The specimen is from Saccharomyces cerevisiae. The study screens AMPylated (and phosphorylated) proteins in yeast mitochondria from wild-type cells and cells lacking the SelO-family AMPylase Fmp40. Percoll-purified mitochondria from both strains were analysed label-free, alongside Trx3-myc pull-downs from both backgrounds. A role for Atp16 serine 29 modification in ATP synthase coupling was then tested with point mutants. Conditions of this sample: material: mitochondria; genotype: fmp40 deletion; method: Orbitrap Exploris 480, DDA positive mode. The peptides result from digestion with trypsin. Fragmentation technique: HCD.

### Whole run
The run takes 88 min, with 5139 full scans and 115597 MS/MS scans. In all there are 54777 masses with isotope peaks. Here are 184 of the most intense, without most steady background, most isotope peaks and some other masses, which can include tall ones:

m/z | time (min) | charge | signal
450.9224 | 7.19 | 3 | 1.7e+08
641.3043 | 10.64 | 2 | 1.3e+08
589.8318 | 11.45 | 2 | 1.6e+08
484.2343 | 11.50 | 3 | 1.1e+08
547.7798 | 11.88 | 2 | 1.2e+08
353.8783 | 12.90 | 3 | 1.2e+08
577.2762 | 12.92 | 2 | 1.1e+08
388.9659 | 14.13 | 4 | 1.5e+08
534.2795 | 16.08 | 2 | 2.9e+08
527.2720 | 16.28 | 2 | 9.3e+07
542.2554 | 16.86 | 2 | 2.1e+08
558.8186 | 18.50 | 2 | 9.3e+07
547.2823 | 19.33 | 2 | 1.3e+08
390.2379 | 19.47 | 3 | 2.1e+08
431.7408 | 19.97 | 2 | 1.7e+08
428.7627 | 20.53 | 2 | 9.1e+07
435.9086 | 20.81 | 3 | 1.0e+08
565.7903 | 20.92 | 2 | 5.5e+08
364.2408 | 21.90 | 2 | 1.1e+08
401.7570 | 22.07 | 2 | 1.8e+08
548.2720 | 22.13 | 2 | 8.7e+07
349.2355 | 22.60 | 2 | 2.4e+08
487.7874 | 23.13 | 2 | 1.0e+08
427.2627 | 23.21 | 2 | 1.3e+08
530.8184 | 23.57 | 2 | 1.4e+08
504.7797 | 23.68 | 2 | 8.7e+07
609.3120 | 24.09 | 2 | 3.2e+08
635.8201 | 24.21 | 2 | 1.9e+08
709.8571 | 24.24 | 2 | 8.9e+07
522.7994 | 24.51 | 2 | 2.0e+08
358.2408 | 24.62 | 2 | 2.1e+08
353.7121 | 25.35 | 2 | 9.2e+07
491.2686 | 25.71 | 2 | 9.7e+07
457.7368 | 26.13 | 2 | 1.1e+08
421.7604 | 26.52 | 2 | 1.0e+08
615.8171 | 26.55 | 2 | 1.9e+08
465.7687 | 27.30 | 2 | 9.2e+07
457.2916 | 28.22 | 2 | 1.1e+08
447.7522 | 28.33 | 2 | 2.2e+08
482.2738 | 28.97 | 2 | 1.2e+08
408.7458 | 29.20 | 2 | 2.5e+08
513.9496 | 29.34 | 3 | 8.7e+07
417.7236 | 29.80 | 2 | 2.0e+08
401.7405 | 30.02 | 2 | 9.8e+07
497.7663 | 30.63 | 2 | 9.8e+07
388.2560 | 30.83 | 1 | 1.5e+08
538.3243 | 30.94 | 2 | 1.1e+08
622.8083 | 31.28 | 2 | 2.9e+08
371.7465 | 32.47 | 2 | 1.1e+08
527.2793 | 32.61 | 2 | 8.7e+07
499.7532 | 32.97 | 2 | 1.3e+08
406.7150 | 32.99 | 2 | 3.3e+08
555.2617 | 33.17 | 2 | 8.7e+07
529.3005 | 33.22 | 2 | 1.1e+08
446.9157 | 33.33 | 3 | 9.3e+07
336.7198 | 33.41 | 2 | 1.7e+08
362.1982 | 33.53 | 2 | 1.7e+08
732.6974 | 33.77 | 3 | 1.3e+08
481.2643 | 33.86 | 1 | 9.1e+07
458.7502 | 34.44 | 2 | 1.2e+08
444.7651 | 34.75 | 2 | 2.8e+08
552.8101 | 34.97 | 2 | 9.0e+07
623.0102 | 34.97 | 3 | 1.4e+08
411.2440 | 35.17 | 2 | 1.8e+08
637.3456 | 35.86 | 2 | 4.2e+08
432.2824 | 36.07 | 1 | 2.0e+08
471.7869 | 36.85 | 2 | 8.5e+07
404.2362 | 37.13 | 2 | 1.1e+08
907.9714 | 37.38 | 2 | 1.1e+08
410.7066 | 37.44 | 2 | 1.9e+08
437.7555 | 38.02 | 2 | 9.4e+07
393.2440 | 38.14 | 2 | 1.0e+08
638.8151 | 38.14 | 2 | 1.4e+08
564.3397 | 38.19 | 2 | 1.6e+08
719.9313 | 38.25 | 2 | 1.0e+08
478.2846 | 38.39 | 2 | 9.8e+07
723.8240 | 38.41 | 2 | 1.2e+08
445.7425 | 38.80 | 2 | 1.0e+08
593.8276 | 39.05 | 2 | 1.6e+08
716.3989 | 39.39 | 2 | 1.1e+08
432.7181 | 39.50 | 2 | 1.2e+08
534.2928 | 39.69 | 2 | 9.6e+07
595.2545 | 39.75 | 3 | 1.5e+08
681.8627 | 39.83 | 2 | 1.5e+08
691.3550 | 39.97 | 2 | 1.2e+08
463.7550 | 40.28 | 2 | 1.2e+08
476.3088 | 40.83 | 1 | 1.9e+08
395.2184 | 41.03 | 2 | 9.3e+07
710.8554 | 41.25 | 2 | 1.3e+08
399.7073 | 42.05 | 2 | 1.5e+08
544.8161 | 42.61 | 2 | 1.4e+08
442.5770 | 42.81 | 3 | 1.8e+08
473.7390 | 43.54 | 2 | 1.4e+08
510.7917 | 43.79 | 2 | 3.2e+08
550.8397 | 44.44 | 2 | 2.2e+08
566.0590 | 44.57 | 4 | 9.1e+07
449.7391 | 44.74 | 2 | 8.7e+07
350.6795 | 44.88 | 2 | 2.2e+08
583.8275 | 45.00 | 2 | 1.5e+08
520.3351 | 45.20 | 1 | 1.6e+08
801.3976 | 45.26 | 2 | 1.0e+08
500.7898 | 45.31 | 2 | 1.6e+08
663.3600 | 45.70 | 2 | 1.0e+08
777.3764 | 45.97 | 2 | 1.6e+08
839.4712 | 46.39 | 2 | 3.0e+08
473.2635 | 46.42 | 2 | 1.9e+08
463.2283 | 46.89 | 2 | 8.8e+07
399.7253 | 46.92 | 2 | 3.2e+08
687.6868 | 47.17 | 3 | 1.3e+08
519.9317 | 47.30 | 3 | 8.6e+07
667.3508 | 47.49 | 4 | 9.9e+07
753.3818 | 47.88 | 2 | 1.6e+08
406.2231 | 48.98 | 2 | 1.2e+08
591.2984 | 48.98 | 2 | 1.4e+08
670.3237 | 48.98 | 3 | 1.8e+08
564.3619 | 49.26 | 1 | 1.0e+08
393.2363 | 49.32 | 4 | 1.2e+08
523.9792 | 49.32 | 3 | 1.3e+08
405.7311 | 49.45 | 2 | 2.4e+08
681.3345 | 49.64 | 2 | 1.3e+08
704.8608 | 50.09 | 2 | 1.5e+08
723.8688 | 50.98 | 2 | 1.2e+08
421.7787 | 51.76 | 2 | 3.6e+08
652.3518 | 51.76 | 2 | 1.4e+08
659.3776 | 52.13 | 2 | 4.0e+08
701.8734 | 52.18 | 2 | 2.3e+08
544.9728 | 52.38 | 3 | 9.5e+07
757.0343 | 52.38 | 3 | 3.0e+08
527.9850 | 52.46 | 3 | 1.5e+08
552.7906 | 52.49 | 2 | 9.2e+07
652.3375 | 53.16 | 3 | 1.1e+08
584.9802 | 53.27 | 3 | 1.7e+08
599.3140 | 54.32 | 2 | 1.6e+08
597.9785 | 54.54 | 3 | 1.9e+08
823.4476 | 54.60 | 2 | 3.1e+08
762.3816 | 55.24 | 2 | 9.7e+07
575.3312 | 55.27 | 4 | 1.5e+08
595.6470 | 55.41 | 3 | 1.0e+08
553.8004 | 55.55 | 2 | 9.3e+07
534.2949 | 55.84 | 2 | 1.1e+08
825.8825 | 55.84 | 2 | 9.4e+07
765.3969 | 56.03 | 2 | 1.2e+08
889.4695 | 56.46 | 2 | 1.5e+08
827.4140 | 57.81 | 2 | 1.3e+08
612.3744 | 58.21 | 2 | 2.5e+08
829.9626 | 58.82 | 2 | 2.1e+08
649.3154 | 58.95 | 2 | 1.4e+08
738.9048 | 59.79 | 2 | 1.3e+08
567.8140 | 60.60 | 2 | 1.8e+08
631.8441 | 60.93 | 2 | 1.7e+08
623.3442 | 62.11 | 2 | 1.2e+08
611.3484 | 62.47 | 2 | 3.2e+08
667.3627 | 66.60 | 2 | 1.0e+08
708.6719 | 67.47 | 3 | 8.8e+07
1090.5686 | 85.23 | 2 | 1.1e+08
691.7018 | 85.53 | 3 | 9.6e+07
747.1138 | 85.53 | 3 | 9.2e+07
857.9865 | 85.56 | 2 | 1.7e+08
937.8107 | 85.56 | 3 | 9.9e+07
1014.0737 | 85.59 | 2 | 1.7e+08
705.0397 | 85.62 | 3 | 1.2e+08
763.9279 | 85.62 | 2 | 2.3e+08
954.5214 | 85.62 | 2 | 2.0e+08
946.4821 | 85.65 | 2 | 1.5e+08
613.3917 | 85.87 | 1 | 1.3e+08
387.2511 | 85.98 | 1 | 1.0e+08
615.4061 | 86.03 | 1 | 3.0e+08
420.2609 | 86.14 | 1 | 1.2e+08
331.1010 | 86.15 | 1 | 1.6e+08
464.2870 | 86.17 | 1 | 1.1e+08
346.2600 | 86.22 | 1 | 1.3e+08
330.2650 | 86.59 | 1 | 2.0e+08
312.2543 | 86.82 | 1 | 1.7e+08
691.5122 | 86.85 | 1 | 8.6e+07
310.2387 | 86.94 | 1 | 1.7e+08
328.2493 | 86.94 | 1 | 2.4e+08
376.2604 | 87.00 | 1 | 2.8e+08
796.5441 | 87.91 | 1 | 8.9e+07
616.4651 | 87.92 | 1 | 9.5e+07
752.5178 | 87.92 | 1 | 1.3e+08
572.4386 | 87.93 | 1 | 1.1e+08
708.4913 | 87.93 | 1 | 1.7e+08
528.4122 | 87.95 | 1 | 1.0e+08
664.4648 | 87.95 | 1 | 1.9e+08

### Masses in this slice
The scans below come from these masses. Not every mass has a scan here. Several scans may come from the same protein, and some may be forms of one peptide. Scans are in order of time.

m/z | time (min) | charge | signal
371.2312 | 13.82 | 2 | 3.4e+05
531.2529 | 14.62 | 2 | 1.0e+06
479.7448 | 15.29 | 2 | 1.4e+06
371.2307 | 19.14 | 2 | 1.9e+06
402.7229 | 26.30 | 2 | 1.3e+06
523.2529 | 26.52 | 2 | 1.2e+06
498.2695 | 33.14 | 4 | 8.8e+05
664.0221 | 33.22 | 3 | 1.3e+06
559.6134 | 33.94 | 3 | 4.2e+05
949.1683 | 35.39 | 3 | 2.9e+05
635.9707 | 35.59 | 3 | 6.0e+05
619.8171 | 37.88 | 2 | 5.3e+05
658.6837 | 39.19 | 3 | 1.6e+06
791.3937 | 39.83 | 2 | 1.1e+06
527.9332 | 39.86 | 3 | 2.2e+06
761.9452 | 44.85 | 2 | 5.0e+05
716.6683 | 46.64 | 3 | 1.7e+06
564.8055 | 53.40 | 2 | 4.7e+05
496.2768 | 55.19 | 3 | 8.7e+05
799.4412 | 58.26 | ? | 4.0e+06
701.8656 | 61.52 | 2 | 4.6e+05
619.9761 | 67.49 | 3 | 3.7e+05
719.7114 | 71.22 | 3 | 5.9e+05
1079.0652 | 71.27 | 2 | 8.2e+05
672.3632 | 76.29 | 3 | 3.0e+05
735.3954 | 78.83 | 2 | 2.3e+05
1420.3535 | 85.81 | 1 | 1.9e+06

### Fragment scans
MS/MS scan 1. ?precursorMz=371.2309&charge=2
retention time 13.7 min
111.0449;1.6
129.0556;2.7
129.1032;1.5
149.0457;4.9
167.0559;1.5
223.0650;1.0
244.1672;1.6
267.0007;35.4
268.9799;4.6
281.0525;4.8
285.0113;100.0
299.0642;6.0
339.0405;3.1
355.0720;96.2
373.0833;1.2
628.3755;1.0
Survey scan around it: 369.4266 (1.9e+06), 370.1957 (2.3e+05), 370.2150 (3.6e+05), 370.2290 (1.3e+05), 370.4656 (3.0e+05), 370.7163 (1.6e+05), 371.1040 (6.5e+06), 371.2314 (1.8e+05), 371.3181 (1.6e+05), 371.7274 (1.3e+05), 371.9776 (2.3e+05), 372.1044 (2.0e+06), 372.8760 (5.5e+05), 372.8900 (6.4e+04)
Best candidate: LAEIAPK
Confidence: good, 90%
Not ruled out: nothing close
From: Citrate synthase 3, mitochondrial (CIT3, P43635)
Annotation: y1-H2O (129.10), y2 (244.17), y6 (628.38)

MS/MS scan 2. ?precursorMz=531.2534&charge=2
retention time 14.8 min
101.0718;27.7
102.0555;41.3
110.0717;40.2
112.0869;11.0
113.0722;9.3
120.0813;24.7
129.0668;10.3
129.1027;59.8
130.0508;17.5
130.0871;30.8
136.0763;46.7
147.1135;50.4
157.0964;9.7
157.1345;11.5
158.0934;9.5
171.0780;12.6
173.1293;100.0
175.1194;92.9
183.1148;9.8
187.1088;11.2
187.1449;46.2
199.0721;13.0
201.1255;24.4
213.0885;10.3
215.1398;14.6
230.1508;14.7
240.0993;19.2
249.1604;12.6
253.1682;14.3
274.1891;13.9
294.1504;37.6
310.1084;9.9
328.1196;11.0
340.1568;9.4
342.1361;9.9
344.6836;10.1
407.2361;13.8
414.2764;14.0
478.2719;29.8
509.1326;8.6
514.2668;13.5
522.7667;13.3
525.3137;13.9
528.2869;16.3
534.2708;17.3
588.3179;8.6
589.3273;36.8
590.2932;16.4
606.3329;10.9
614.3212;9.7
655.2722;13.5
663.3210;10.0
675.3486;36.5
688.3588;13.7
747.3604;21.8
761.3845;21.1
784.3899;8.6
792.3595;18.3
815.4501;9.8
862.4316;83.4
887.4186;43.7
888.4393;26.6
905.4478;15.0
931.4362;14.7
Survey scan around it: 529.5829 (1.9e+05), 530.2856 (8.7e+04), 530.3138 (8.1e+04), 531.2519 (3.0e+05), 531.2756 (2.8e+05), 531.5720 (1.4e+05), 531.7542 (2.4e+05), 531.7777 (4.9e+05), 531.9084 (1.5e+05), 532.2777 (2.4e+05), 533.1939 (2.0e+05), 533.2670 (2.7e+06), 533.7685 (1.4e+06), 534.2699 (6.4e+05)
Best candidate: [-17.0265]-QSEQQALM[+15.9949]K
Confidence: firm, 99%
Not ruled out: nothing close
From: Assembly factor CBP4 (CBP4, P37267)
Annotation: imm. Q (101.07), imm. E (102.06), y1-H2O (129.10), y1-NH3 (130.09), y1 (147.11), a2 (171.08), b2 (199.07), y2-CH4SO (230.15), y2 (294.15), b3-H2O (310.11), b3 (328.12), y3 (407.24), y4-CH4SO (414.28), y4 (478.27), y5 (606.33), b6 (655.27)

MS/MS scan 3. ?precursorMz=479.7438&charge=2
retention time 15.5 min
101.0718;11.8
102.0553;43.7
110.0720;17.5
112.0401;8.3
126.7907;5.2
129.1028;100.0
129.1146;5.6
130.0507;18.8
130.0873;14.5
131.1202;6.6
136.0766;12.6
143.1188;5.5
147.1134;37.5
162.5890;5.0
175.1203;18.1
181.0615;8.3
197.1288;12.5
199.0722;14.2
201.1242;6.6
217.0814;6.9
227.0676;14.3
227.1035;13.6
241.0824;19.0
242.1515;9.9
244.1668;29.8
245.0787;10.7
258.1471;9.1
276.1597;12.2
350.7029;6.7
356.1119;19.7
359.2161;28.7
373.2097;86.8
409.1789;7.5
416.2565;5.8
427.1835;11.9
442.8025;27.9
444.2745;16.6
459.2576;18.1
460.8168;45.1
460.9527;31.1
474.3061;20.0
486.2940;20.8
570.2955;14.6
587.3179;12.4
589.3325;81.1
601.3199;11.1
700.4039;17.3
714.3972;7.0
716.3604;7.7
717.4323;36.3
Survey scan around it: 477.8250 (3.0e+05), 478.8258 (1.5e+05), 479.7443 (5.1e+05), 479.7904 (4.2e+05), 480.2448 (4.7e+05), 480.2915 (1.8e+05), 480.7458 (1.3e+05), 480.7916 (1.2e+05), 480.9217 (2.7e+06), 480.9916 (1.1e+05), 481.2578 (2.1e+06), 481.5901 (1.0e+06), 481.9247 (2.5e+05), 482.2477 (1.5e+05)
Best candidate: EDEVIPEK
Confidence: firm, 99%
Not ruled out: nothing close
From: Mitochondrial nuclease (NUC1, P08466)
Annotation: a1 (102.06), y1-H2O (129.10), y1-NH3 (130.09), y1 (147.11), a2 (217.08), b2-H2O (227.07), b2 (245.08), y2-H2O (258.15), y2 (276.16), b3-H2O (356.11), y3 (373.21), y4 (486.29), y6 (714.40)

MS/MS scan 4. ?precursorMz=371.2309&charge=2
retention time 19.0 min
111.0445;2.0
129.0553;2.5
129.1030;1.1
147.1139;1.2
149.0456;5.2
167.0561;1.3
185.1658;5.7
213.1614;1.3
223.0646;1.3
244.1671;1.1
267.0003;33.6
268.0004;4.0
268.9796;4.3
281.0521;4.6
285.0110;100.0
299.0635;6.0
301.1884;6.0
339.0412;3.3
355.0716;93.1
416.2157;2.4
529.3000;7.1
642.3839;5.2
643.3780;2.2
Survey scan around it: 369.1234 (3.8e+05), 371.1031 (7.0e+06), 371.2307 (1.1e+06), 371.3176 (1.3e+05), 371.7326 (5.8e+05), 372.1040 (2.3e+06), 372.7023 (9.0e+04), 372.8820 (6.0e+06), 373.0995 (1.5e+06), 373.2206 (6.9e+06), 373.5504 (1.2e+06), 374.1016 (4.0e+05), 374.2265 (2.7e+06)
Best candidate: VLIDGPK
Confidence: good, 90%
Not ruled out: nothing close
From: Large ribosomal subunit protein eL14A (RPL14A, P36105) (or a close relative)
Annotation: y1-H2O (129.10), y1 (147.11), a2 (185.17), b2 (213.16), y2 (244.17), y3 (301.19), y4 (416.22), y5 (529.30), y6 (642.38)

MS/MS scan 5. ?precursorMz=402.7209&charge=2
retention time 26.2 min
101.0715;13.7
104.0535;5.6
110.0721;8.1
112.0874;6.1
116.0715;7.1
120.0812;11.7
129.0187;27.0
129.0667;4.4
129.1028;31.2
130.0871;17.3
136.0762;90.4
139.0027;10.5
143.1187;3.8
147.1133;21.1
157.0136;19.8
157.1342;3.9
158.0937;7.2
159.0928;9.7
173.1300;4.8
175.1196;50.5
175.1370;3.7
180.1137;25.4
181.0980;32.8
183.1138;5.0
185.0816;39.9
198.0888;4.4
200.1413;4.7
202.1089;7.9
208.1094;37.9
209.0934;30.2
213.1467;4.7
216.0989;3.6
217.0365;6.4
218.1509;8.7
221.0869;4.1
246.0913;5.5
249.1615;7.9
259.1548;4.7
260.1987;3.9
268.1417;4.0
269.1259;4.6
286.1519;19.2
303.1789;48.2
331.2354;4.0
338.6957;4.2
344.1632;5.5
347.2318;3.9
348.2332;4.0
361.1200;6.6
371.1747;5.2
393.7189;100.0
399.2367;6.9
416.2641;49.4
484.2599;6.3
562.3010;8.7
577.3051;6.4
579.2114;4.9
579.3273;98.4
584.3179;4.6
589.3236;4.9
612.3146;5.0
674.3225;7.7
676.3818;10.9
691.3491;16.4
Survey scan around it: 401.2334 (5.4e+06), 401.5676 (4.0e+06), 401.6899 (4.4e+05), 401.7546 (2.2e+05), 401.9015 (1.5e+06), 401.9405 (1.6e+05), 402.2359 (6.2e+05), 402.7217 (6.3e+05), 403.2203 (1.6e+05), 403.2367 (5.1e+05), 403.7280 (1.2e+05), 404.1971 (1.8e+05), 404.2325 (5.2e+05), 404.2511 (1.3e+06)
Best candidate: INMDLAK
Confidence: good, 90%
Not ruled out: nothing close
From: Arginine--tRNA ligase, mitochondrial (MSR1, P38714)
Annotation: imm. M (104.05), y1-H2O (129.10), y1-NH3 (130.09), y1 (147.11), a2 (200.14), y2 (218.15), y3 (331.24), prec-H2O^2 (393.72), y5 (577.31), y6-NH3 (674.32), y6 (691.35)

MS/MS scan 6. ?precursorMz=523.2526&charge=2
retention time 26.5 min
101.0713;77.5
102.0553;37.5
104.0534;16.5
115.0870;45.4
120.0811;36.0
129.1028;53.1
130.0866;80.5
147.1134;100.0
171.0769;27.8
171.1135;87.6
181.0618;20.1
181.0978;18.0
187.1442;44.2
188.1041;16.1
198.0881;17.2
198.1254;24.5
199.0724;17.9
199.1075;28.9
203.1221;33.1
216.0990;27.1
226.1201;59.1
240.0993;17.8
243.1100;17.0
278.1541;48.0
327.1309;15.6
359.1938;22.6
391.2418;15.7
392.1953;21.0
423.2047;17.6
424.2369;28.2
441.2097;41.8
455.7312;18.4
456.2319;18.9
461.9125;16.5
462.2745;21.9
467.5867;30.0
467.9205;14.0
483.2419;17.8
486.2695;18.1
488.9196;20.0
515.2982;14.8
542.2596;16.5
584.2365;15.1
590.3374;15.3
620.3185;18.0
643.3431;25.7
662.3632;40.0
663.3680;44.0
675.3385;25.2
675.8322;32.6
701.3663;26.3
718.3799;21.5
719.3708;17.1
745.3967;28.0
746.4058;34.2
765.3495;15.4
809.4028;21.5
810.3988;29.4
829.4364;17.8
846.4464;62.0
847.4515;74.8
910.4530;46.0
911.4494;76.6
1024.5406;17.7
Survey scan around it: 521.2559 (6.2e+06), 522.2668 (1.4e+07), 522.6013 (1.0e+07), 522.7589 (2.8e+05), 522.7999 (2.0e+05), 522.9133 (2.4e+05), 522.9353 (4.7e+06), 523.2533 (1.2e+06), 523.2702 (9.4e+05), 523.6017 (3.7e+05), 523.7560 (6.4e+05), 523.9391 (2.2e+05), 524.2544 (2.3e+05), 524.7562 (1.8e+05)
Against scan 2, this peptide measures about 16.00 Da lighter. The peaks in common include that scan's b2 and y1. Moved by the same mass: that scan's y2 to 278.15, y3 to 391.24, y4 to 462.27, y5 to 590.34.
Best candidate: [-17.0265]-QSEQQALMK
Confidence: good, 90%
Not ruled out: nothing close
From: Assembly factor CBP4 (CBP4, P37267)
Annotation: imm. Q (101.07), imm. E (102.06), imm. M (104.05), y1-H2O (129.10), y1-NH3 (130.09), y1 (147.11), a2 (171.08), b2-H2O (181.06), b2 (199.07), y2 (278.15), y3 (391.24), y4 (462.27), b5 (584.24), y5 (590.34), y6-NH3 (701.37), y6 (718.38), y7-H2O (829.44)

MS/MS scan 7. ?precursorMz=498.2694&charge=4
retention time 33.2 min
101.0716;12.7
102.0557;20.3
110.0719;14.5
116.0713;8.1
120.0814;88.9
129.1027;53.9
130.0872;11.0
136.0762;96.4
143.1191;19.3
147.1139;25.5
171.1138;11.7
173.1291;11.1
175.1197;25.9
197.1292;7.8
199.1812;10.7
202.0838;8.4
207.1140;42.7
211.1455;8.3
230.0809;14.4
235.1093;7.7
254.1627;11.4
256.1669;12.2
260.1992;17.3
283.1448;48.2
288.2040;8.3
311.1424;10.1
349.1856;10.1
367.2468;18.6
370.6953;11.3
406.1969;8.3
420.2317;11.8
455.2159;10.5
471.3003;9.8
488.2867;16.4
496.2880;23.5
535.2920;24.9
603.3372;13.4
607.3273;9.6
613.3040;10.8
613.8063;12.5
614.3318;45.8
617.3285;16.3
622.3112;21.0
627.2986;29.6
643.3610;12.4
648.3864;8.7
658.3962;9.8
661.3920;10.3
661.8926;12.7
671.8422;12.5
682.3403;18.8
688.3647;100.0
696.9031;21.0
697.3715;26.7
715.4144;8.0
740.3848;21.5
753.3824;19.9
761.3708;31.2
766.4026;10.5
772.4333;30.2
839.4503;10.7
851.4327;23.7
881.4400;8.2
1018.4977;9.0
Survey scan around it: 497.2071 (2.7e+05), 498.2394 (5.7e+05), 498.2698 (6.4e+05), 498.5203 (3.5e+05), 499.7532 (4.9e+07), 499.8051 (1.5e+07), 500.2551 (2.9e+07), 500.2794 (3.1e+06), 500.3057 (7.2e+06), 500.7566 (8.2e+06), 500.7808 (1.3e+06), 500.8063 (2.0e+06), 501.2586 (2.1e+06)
Best candidate: RPIEFENDKNVLLM[+15.9949]QK
Confidence: firm, 99%
Not ruled out: nothing close
From: Citrate synthase 3, mitochondrial (CIT3, P43635)
Annotation: imm. Q (101.07), imm. E (102.06), imm. F (120.08), y1-H2O (129.10), y1-NH3 (130.09), y1 (147.11), b3-H2O^2 (175.12), b2 (254.16), b3 (367.25), b4 (496.29), y4 (535.29), b10-H2O^2 (613.30), b10-H2O^2+i (613.81), b10^2 (622.31), b5 (643.36), y5 (648.39), b11^2 (671.84)

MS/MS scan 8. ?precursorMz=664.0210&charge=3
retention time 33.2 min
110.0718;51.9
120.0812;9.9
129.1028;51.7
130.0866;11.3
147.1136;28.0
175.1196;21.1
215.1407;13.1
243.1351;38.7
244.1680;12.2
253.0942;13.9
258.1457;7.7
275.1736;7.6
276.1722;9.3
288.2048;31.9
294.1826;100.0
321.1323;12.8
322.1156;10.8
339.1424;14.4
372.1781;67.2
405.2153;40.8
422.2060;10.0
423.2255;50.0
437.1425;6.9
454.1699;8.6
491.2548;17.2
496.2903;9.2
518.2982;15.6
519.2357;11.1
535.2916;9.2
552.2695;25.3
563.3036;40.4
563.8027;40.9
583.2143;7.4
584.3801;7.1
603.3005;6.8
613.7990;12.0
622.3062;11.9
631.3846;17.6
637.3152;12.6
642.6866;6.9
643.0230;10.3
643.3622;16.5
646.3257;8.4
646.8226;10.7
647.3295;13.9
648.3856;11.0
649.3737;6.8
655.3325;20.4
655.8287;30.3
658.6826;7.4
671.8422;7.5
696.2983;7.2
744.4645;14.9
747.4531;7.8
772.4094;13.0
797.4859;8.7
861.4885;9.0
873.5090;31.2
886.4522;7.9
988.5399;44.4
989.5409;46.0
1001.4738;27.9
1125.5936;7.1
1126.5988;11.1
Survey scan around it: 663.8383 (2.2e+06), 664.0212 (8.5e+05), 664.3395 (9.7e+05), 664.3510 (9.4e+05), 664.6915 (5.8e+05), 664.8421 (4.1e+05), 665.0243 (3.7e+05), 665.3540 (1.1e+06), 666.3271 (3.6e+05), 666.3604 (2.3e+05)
Same neutral mass as scan 7, at another charge and at about the same time. The peaks in common include scan 7's b4, b5, b10^2, b11^2, y1, y4 and y5.
Best candidate: RPIEFENDKNVLLM[+15.9949]QK
Confidence: firm, 99%
Not ruled out: nothing close
From: Citrate synthase 3, mitochondrial (CIT3, P43635)
Annotation: imm. F (120.08), y1-H2O (129.10), y1-NH3 (130.09), y1 (147.11), b3-H2O^2 (175.12), y2-NH3 (258.15), y2 (275.17), y3 (422.21), b4 (496.29), y4 (535.29), y5-CH4SO (584.38), b10-NH3^2 (613.80), b10^2 (622.31), prec-CH4SO^3 (642.69), prec-CH4SO^3+i (643.02), b5 (643.36), y5 (648.39), b11^2 (671.84), y6 (747.45), b6 (772.41), y7 (861.49), b7 (886.45), b8 (1001.47)

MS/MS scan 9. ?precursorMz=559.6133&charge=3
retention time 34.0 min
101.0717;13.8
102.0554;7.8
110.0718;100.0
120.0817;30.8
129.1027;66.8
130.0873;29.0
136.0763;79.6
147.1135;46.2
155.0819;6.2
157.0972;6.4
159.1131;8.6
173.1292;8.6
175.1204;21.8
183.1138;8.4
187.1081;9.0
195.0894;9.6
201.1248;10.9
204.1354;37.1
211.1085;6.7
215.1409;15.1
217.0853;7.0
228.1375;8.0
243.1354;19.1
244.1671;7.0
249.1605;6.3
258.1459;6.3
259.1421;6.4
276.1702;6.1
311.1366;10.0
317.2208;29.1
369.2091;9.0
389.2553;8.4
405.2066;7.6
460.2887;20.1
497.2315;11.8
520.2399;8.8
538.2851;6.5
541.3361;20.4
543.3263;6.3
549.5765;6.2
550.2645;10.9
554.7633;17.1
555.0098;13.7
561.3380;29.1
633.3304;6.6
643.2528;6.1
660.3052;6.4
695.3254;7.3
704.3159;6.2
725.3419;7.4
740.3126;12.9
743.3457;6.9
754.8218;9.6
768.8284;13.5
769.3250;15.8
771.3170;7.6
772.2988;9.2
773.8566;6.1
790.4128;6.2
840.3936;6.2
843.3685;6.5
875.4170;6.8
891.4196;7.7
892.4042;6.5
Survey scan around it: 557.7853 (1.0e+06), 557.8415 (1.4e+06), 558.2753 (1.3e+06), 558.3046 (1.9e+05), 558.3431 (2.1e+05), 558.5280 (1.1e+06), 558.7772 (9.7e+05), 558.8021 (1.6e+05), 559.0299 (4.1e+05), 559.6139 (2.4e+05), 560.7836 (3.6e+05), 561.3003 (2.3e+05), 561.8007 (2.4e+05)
Best candidate: INMDLAKEEIN[+0.9840]GNSK
Confidence: fair, 80%
Not ruled out: another sequence or form [speculative, 20%]
From: Arginine--tRNA ligase, mitochondrial (MSR1, P38714), if the peptide is right
Annotation: imm. E (102.06), y1-H2O (129.10), y1-NH3 (130.09), y1 (147.11), b2-NH3 (211.11), b2 (228.14), y4 (405.21), y5 (520.24), y6 (633.33), y13^2 (725.34), y14-NH3^2 (773.86), y8 (891.42)

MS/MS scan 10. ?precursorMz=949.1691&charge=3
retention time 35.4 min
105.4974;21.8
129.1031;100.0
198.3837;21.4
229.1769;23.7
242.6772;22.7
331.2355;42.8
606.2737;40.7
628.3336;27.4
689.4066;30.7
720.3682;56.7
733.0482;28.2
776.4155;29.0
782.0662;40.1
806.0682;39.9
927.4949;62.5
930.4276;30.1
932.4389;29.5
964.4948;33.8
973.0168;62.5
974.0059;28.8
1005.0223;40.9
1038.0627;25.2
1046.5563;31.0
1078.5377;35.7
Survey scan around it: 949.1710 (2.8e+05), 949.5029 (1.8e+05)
Best candidate: KINFSVFPGHQGGPHNHTIGAM[+15.9949]AVALK with an M+1 precursor
Confidence: tentative, 60%
Not ruled out: another sequence or form [tentative, 40%]
From: Serine hydroxymethyltransferase, mitochondrial (SHM1, P37292), if the peptide is right
Annotation: y1-H2O (129.10), y3 (331.24), b11^2 (628.33), b6 (689.41), prec-CH4SO^3 (927.49), y20-CH4SO^2 (973.02), y20^2 (1005.02), y21-CH4SO^2 (1046.56), y21^2 (1078.54)

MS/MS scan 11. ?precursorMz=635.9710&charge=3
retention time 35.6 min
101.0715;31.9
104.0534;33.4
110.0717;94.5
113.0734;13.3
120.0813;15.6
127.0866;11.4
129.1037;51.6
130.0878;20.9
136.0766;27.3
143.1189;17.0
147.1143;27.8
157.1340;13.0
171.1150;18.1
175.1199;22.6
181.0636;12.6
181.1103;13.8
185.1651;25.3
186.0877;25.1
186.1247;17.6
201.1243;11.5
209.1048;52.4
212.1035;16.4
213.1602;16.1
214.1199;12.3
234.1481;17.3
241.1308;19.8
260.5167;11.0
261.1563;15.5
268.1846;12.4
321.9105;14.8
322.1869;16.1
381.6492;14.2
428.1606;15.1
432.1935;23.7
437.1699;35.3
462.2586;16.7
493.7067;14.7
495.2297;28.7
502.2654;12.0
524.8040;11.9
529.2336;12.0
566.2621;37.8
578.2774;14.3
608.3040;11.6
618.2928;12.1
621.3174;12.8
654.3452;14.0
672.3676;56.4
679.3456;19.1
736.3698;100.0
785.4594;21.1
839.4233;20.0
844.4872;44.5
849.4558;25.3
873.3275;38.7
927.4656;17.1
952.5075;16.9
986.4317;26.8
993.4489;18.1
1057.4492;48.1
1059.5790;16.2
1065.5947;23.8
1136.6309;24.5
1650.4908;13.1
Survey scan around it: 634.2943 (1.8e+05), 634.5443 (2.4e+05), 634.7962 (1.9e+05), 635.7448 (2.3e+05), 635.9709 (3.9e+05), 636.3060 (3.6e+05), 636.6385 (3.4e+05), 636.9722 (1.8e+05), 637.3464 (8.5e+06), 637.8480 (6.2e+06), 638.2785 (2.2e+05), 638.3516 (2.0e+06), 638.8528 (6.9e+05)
Best candidate: DMHPM[+31.9898]TQLAIGLASM[+15.9949]NK
Confidence: fair, 65%
Not ruled out: DM[+31.9898]HPMTQLAIGLASM[+15.9949]NK [speculative, 20%]; another sequence or form [speculative, 15%]
The site of the modification is ambiguous.
From: Citrate synthase 3, mitochondrial (CIT3, P43635)
Annotation under the best match: imm. Q (101.07), imm. M (104.05), imm. H (110.07), y1-H2O (129.10), y1-NH3 (130.09), y1 (147.11), y2 (261.16), b7-H2O^2 (428.16), b7^2 (437.17), b8^2 (493.71), y4 (495.23), y5-CH4SO (502.27), b9^2 (529.23), y5 (566.26), y7-CH4SO (672.37), y6 (679.35), y7 (736.37), y8-CH4SO (785.46), y8 (849.46), b7 (873.33), b8 (986.43), b9 (1057.45)

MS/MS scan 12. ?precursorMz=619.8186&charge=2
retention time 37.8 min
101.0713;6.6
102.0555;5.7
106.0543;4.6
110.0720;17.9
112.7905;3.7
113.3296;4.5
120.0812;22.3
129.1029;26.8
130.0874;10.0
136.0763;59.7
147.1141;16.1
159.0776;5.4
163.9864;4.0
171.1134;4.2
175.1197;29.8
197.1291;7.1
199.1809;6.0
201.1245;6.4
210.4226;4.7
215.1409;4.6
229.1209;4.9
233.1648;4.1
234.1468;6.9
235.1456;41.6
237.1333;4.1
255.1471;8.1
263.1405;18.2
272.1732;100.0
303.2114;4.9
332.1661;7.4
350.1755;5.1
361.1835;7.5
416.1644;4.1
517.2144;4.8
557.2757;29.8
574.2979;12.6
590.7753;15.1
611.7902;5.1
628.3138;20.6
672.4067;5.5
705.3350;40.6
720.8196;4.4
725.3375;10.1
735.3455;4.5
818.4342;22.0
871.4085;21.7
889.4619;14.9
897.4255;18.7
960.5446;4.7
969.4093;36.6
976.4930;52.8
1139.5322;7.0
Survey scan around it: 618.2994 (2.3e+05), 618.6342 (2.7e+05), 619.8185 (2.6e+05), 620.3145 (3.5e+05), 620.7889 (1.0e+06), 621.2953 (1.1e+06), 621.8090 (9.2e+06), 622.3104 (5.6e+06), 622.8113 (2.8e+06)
Best candidate: VYSAIMNVGER
Confidence: firm, 99%
Not ruled out: nothing close
From: Serine hydroxymethyltransferase, mitochondrial (SHM1, P37292)
Annotation: imm. E (102.06), imm. Y (136.08), int(SA) (159.08), y1 (175.12), a2 (235.15), b2 (263.14), b3-H2O (332.17), b3 (350.18), y3 (361.18), y5-NH3 (557.28), y5 (574.30), y6 (705.34), y7 (818.43), y8 (889.46), y9 (976.49)

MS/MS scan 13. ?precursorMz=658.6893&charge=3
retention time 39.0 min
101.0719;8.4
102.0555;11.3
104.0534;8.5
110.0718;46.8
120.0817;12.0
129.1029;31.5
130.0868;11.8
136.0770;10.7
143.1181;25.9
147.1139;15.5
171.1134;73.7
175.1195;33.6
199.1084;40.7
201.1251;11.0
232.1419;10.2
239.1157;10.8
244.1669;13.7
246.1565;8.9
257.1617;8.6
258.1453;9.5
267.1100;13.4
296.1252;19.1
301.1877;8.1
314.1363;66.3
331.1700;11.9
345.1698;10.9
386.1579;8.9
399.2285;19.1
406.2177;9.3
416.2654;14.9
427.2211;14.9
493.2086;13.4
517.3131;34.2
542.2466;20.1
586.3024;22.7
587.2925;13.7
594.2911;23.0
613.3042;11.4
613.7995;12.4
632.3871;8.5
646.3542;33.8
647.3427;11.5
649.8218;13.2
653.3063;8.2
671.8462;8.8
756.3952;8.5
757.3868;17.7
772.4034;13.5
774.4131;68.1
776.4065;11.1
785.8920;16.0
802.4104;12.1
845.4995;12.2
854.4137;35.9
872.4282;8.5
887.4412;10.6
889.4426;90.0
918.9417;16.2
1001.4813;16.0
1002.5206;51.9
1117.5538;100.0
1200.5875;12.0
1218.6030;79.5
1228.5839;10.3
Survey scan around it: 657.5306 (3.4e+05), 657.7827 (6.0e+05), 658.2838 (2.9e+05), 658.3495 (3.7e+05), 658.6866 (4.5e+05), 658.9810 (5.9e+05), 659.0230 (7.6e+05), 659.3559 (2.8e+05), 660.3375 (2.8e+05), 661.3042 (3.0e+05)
Compared with scan 8, this peptide measures about 16.00 Da lighter. Shared peaks include scan 8's b6, b8, b11^2 and y1. Moved by the same mass: scan 8's y3 to 406.22, y5 to 632.39, y7 to 845.50.
Best candidate: RPIEFENDKNVLLMQK
Confidence: good, 90%
Not ruled out: nothing close
From: Citrate synthase 3, mitochondrial (CIT3, P43635)
Annotation: imm. Q (101.07), imm. E (102.06), imm. M (104.05), imm. F (120.08), y1-H2O (129.10), y1-NH3 (130.09), y1 (147.11), b3-H2O^2 (175.12), y2-H2O (257.16), y2-NH3 (258.15), y3 (406.22), b10-H2O^2 (613.30), b10-NH3^2 (613.80), y5 (632.39), b11^2 (671.85), b6 (772.40), y7 (845.50), b8 (1001.48)

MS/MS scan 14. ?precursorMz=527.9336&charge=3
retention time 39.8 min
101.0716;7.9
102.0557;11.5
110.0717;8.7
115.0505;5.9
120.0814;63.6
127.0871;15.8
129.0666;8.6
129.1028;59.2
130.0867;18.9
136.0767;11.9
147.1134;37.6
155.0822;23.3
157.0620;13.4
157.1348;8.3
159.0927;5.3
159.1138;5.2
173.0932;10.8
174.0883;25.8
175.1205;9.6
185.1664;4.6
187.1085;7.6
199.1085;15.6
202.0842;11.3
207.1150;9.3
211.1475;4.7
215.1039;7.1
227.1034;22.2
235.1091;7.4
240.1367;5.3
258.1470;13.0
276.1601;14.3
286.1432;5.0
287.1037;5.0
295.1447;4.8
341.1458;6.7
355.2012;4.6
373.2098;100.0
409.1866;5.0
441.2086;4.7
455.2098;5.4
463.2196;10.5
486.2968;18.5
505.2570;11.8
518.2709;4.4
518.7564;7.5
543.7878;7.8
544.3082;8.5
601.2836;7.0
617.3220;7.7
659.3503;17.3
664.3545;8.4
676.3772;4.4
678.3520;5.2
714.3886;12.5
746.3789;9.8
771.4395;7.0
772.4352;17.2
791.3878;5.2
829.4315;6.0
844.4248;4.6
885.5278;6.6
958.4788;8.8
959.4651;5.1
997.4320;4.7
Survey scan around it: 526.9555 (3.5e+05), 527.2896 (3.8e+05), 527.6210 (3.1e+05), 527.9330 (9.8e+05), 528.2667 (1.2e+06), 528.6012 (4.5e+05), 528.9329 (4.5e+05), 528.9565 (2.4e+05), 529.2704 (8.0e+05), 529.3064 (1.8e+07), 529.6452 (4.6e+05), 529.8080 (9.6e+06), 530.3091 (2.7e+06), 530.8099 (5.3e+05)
Relative to scan 3, this peptide measures about 623.31 Da heavier. Recurring here: scan 3's y1, y2, y3 and y4.
Best candidate: NSFFKEDEVIPEK
Confidence: firm, 99%
Not ruled out: nothing close
From: Mitochondrial nuclease (NUC1, P08466)
Annotation: imm. E (102.06), imm. F (120.08), y1-H2O (129.10), y1-NH3 (130.09), y1 (147.11), a2 (174.09), y3^2 (187.11), int(PE-CO) (199.11), b2 (202.08), int(SF-CO) (207.12), int(PE) (227.10), int(SF) (235.11), y2-H2O (258.15), y2 (276.16), int(FF) (295.14), y3-H2O (355.20), y3 (373.21), y4 (486.30), y9^2 (543.79), y10^2 (617.32), y7 (829.43), y8 (958.48), b8 (997.43)

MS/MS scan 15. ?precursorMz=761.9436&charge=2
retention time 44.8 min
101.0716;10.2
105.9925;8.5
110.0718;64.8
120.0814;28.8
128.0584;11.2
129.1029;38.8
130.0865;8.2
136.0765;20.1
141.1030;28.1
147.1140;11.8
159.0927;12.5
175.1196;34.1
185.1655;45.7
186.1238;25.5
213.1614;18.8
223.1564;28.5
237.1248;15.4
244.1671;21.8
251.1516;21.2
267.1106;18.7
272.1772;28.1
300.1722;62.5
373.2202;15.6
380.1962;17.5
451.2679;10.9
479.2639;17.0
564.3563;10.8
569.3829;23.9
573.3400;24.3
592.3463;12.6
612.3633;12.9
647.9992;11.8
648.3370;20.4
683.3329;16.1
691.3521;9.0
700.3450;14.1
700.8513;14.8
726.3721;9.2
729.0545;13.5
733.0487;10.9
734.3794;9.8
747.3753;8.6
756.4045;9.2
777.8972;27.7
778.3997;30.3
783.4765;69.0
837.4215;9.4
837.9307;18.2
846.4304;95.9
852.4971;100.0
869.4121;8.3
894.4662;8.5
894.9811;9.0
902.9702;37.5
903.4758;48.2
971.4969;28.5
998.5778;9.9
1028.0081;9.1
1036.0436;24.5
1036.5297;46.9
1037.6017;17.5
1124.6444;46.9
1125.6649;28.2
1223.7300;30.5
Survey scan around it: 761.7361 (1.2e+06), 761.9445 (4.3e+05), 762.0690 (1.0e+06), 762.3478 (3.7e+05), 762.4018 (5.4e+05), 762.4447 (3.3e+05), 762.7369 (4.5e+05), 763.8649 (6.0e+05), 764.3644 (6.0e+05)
Best candidate: IWVSGKPADIAIPR
Confidence: firm, 99%
Not ruled out: nothing close
From: Arginine--tRNA ligase, mitochondrial (MSR1, P38714)
Annotation: imm. W (159.09), y1 (175.12), y2 (272.18), b2 (300.17), y5 (569.38), y12^2 (612.36), y8 (852.50), y10 (1037.60), y11 (1124.64), y12 (1223.73)

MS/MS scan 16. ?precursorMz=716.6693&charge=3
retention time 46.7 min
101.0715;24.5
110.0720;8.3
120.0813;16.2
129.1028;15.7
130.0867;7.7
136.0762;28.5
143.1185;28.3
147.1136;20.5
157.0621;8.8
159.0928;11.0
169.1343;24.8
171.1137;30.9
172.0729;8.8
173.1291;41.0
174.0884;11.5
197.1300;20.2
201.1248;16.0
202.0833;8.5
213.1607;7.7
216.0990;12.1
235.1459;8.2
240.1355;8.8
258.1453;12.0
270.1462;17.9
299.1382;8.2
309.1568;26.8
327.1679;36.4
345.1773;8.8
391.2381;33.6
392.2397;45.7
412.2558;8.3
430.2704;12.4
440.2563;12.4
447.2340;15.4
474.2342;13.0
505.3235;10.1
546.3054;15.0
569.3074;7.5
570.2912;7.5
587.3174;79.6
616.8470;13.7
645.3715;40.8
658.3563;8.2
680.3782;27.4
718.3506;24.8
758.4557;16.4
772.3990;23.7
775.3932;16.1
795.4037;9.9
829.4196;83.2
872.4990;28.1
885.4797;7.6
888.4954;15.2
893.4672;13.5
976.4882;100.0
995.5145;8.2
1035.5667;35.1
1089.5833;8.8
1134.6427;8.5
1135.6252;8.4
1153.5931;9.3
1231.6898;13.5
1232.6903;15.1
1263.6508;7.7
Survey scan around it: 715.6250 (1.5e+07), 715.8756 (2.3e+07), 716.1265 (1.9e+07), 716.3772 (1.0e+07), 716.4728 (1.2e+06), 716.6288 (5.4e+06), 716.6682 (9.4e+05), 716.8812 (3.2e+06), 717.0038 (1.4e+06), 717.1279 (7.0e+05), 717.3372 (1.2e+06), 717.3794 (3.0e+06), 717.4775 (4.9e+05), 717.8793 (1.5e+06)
Best candidate: GNQSM[+15.9949]FWQGTSLDPEHGIK
Confidence: good, 90%
Not ruled out: nothing close
From: Citrate synthase 3, mitochondrial (CIT3, P43635)
Annotation: imm. Q (101.07), imm. H (110.07), imm. F (120.08), y1-H2O (129.10), y1-NH3 (130.09), y1 (147.11), imm. W (159.09), b2 (172.07), y6 (680.38), y7 (795.40), y9 (995.51), y11 (1153.59), y12-H2O (1263.65)

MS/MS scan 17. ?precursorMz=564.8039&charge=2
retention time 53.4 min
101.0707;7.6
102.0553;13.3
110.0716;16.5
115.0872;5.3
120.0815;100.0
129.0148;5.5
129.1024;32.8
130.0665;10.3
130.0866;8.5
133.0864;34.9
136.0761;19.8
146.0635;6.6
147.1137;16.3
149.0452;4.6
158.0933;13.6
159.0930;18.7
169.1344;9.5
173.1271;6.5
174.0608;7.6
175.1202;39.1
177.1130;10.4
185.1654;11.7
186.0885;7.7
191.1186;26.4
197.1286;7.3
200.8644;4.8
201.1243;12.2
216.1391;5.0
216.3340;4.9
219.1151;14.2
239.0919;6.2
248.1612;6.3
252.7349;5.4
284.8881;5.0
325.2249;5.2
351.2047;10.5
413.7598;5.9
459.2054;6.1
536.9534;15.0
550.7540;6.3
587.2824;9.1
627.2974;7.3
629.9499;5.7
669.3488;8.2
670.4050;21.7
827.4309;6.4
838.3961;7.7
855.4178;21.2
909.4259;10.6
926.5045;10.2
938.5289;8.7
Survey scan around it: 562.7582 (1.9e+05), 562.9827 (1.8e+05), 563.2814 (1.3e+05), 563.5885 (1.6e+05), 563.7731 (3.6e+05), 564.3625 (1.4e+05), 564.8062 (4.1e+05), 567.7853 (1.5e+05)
Best candidate: [+42.0106]-MERPLWVR
Confidence: firm, 99%
Not ruled out: nothing close
From: Assembly factor CBP4 (CBP4, P37267)
Annotation: imm. E (102.06), a1 (146.06), y1-NH3 (158.09), imm. W (159.09), b1 (174.06), y1 (175.12), y6^2 (413.76), b3 (459.21), b5 (669.35), y5 (670.41), a6 (827.43), b6-NH3 (838.40), b6 (855.42), y7-NH3 (938.53)

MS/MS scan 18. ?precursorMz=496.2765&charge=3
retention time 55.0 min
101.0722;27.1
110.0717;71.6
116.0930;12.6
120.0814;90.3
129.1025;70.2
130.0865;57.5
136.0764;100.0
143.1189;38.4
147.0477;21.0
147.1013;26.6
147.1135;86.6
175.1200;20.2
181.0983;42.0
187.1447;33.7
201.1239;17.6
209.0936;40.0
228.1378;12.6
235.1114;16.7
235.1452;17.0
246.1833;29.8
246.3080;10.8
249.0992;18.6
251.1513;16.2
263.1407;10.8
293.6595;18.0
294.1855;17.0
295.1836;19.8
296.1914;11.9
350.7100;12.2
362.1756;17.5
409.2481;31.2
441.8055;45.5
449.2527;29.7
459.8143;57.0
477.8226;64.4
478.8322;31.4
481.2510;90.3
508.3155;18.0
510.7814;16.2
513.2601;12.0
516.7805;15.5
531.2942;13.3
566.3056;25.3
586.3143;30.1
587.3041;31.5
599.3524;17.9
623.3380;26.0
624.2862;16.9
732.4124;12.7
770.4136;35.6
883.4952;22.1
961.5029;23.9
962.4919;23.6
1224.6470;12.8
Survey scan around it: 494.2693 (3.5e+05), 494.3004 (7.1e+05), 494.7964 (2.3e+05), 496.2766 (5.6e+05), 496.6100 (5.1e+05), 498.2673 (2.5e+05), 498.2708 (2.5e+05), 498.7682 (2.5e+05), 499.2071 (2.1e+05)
Best candidate: QPIQHLFDVYVK
Confidence: firm, 99%
Not ruled out: nothing close
From: Arginine--tRNA ligase, mitochondrial (MSR1, P38714)
Annotation: a1 (101.07), imm. H (110.07), imm. F (120.08), y1-H2O (129.10), y1-NH3 (130.09), imm. Y (136.08), y1 (147.11), b2-NH3 (209.09), int(VY-CO) (235.15), y2 (246.18), int(HL) (251.15), int(VY) (263.14), b5-H2O^2 (293.66), int(FDV) (362.18), y3 (409.25), b4-H2O (449.25), b8-H2O^2 (481.25), y4 (508.32), y8^2 (510.78), y9-NH3^2 (566.31), b5-H2O (586.31), b5-NH3 (587.30), y5 (623.34), y6 (770.41), y7 (883.50), b8-H2O (961.50)

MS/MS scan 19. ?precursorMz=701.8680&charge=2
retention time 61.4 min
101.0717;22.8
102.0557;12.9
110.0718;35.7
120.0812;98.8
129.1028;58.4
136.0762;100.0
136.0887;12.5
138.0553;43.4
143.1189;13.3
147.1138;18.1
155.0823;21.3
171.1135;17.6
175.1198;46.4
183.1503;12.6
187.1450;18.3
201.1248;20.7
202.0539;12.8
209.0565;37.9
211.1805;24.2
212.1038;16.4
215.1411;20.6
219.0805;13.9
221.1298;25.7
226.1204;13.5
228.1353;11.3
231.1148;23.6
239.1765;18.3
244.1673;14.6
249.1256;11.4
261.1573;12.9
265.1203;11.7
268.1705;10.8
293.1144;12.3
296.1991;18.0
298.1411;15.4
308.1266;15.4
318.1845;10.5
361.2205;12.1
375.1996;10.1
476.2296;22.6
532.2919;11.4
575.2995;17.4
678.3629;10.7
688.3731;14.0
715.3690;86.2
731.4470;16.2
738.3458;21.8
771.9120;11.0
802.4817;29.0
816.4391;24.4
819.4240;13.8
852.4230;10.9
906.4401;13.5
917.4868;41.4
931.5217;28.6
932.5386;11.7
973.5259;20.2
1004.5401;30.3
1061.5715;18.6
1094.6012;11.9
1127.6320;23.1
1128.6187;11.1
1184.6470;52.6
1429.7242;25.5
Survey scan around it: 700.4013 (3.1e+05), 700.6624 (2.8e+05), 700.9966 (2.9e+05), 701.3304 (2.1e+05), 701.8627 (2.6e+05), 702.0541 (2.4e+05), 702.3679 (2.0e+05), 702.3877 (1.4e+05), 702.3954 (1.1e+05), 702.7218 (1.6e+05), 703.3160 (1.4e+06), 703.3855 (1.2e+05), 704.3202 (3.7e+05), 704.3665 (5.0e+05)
Best candidate: AM[+15.9949]GPLTQLVWDR
Confidence: firm, 99%
Not ruled out: nothing close
From: Citrate synthase 3, mitochondrial (CIT3, P43635)
Annotation: imm. Q (101.07), b2-CH4SO (155.08), y1 (175.12), b3-CH4SO (212.10), b2 (219.08), y3 (476.23), y4 (575.30), y6 (816.44), y7 (917.49), y9 (1127.63), y10 (1184.65)

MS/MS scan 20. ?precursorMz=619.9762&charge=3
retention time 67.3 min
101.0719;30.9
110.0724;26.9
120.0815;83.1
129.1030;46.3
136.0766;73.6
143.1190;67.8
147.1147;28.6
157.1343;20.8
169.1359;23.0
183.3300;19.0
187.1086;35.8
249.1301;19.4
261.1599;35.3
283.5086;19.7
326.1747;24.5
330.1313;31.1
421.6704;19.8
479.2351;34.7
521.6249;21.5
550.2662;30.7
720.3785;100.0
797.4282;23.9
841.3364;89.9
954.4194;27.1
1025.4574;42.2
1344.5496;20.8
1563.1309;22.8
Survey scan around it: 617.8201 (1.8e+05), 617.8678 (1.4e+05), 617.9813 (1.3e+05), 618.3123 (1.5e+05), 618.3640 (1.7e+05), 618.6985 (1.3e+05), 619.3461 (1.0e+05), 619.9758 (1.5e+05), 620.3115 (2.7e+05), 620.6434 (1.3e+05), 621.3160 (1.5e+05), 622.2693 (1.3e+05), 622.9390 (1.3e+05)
Best candidate: DMHPMTQLAIGLASMNK
Confidence: firm, 99%
Not ruled out: nothing close
From: Citrate synthase 3, mitochondrial (CIT3, P43635)
Annotation: imm. Q (101.07), imm. H (110.07), y1-H2O (129.10), y1 (147.11), y2 (261.16), y4 (479.24), y5 (550.27), y7 (720.38), y15-H2O^2 (797.43), b7 (841.34), b8 (954.42), b9 (1025.46)

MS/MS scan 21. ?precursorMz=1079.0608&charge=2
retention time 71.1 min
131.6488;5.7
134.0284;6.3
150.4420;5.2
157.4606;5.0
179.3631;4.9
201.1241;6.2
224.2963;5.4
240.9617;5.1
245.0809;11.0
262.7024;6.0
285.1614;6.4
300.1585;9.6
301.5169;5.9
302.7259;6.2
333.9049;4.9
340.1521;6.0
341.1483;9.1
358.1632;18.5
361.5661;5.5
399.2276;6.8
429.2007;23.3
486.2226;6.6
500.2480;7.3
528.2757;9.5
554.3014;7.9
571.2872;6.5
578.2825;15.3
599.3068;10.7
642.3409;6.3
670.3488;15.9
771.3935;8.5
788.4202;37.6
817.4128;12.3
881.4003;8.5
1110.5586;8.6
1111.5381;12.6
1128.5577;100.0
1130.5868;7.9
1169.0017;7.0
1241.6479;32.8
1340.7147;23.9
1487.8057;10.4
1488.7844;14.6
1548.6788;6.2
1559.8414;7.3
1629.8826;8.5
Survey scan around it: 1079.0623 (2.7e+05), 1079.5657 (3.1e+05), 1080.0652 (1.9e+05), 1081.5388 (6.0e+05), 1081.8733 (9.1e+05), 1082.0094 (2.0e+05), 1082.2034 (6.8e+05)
Best candidate: EDIAVAAFVLPNEPISNETK
Confidence: firm, 98%
Not ruled out: nothing close
From: Mitochondrial nuclease (NUC1, P08466)
Annotation: int(IS) (201.12), b2 (245.08), int(DIA) (300.16), b3-H2O (340.15), int(PNE) (341.15), b3 (358.16), int(DIAV) (399.23), b4 (429.20), b5 (528.28), y5 (578.28), b6 (599.31), b7 (670.35), y7-NH3 (771.39), y7 (788.42), b8 (817.41), y10-H2O (1110.56), y10-NH3 (1111.54), y10 (1128.56), y11 (1241.65), y12 (1340.71)

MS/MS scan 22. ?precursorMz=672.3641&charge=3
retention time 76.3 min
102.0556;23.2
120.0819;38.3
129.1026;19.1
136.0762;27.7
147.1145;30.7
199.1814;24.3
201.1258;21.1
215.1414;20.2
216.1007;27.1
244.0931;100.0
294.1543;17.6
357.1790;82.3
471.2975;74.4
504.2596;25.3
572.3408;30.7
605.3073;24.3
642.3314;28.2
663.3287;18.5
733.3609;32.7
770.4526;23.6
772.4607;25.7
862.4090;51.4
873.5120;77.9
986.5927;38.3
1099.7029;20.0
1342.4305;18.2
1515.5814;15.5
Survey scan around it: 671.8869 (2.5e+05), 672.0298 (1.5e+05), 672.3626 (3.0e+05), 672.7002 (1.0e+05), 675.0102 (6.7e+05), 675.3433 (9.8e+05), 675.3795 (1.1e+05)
Best candidate: RAFETQEPATIVTYLFK with an M+1 precursor
Confidence: good, 90%
Not ruled out: nothing close
From: Arginine--tRNA ligase, mitochondrial (MSR1, P38714)
Annotation: imm. E (102.06), imm. F (120.08), y1-H2O (129.10), imm. Y (136.08), y1 (147.11), b5-H2O^2 (294.15), b4 (504.26), b5 (605.31), b6 (733.36), y6 (770.45), b7 (862.41)

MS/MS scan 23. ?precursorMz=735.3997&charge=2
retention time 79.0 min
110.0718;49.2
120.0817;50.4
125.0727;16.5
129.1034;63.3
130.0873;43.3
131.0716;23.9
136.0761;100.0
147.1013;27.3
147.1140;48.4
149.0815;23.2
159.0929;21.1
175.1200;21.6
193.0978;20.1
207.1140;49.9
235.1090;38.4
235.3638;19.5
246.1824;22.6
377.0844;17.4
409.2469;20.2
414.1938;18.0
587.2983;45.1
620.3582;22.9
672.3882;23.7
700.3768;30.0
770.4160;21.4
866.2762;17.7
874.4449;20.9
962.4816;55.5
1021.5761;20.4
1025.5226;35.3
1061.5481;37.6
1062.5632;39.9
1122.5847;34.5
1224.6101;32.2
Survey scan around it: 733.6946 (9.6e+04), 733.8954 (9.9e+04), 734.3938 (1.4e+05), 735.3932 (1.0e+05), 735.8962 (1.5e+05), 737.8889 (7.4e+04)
Compared with scan 18, the neutral mass is about 17.02 Da lighter. Recurring here: that scan's y1, y2, y3 and y6.
Best candidate: [-17.0265]-QPIQHLFDVYVK
Confidence: firm, 99%
Not ruled out: nothing close
From: Arginine--tRNA ligase, mitochondrial (MSR1, P38714)
Annotation: imm. H (110.07), imm. F (120.08), y1-H2O (129.10), y1-NH3 (130.09), imm. Y (136.08), y1 (147.11), y2 (246.18), y3 (409.25), b5 (587.30), a6 (672.39), b6 (700.38), y6 (770.42), b8 (962.48), b9 (1061.55), b10 (1224.61)

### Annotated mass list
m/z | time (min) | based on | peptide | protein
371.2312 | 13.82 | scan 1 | LAEIAPK | CIT3
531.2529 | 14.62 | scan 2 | [-17.0265]-QSEQQALM[+15.9949]K | CBP4
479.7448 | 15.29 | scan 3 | EDEVIPEK | NUC1
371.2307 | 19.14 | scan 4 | VLIDGPK | RPL14A (or a close relative)
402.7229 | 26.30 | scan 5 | INMDLAK | MSR1
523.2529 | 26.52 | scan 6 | [-17.0265]-QSEQQALMK | CBP4
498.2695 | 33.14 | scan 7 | RPIEFENDKNVLLM[+15.9949]QK | CIT3
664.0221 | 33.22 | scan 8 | RPIEFENDKNVLLM[+15.9949]QK | CIT3
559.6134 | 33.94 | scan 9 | INMDLAKEEIN[+0.9840]GNSK (uncertain) | MSR1, if the peptide is right
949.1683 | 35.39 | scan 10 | KINFSVFPGHQGGPHNHTIGAM[+15.9949]AVALK with an M+1 precursor (uncertain) | SHM1, if the peptide is right
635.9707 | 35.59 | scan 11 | DMHPM[+31.9898]TQLAIGLASM[+15.9949]NK (site uncertain) | CIT3
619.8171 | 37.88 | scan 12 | VYSAIMNVGER | SHM1
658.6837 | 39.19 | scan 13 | RPIEFENDKNVLLMQK | CIT3
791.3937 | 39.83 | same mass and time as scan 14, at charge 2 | NSFFKEDEVIPEK | NUC1
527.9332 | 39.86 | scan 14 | NSFFKEDEVIPEK | NUC1
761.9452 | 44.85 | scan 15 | IWVSGKPADIAIPR | MSR1
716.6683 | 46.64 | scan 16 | GNQSM[+15.9949]FWQGTSLDPEHGIK | CIT3
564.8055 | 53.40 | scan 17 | [+42.0106]-MERPLWVR | CBP4
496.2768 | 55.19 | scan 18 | QPIQHLFDVYVK | MSR1
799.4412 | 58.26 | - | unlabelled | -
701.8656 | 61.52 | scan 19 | AM[+15.9949]GPLTQLVWDR | CIT3
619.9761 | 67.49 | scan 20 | DMHPMTQLAIGLASMNK | CIT3
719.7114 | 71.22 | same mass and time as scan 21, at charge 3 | EDIAVAAFVLPNEPISNETK | NUC1
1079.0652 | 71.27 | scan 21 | EDIAVAAFVLPNEPISNETK | NUC1
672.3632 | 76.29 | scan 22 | RAFETQEPATIVTYLFK with an M+1 precursor | MSR1
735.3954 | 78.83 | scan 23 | [-17.0265]-QPIQHLFDVYVK | MSR1
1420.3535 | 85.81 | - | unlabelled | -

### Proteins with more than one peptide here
- Scans 1, 7, 8, 11, 13, 16, 19 and 20: 5 peptides of Citrate synthase 3, mitochondrial (CIT3, P43635). These scans cover residues 70-88, 159-175, 381-403 and 446-457 of its 486 residues.
- Scans 2, 6 and 17: 2 peptides of Assembly factor CBP4 (CBP4, P37267). These scans cover residues 1-8 and 57-65 of its 147 residues.
- Scans 3, 14 and 21: 3 peptides of Mitochondrial nuclease (NUC1, P08466). These scans cover residues 109-121 and 245-264 of its 329 residues.
- Scans 5, 15, 18, 22 and 23: 4 peptides of Arginine--tRNA ligase, mitochondrial (MSR1, P38714). These scans cover residues 251-269, 576-592 and 604-617 of its 643 residues. Scan 9 may belong here too.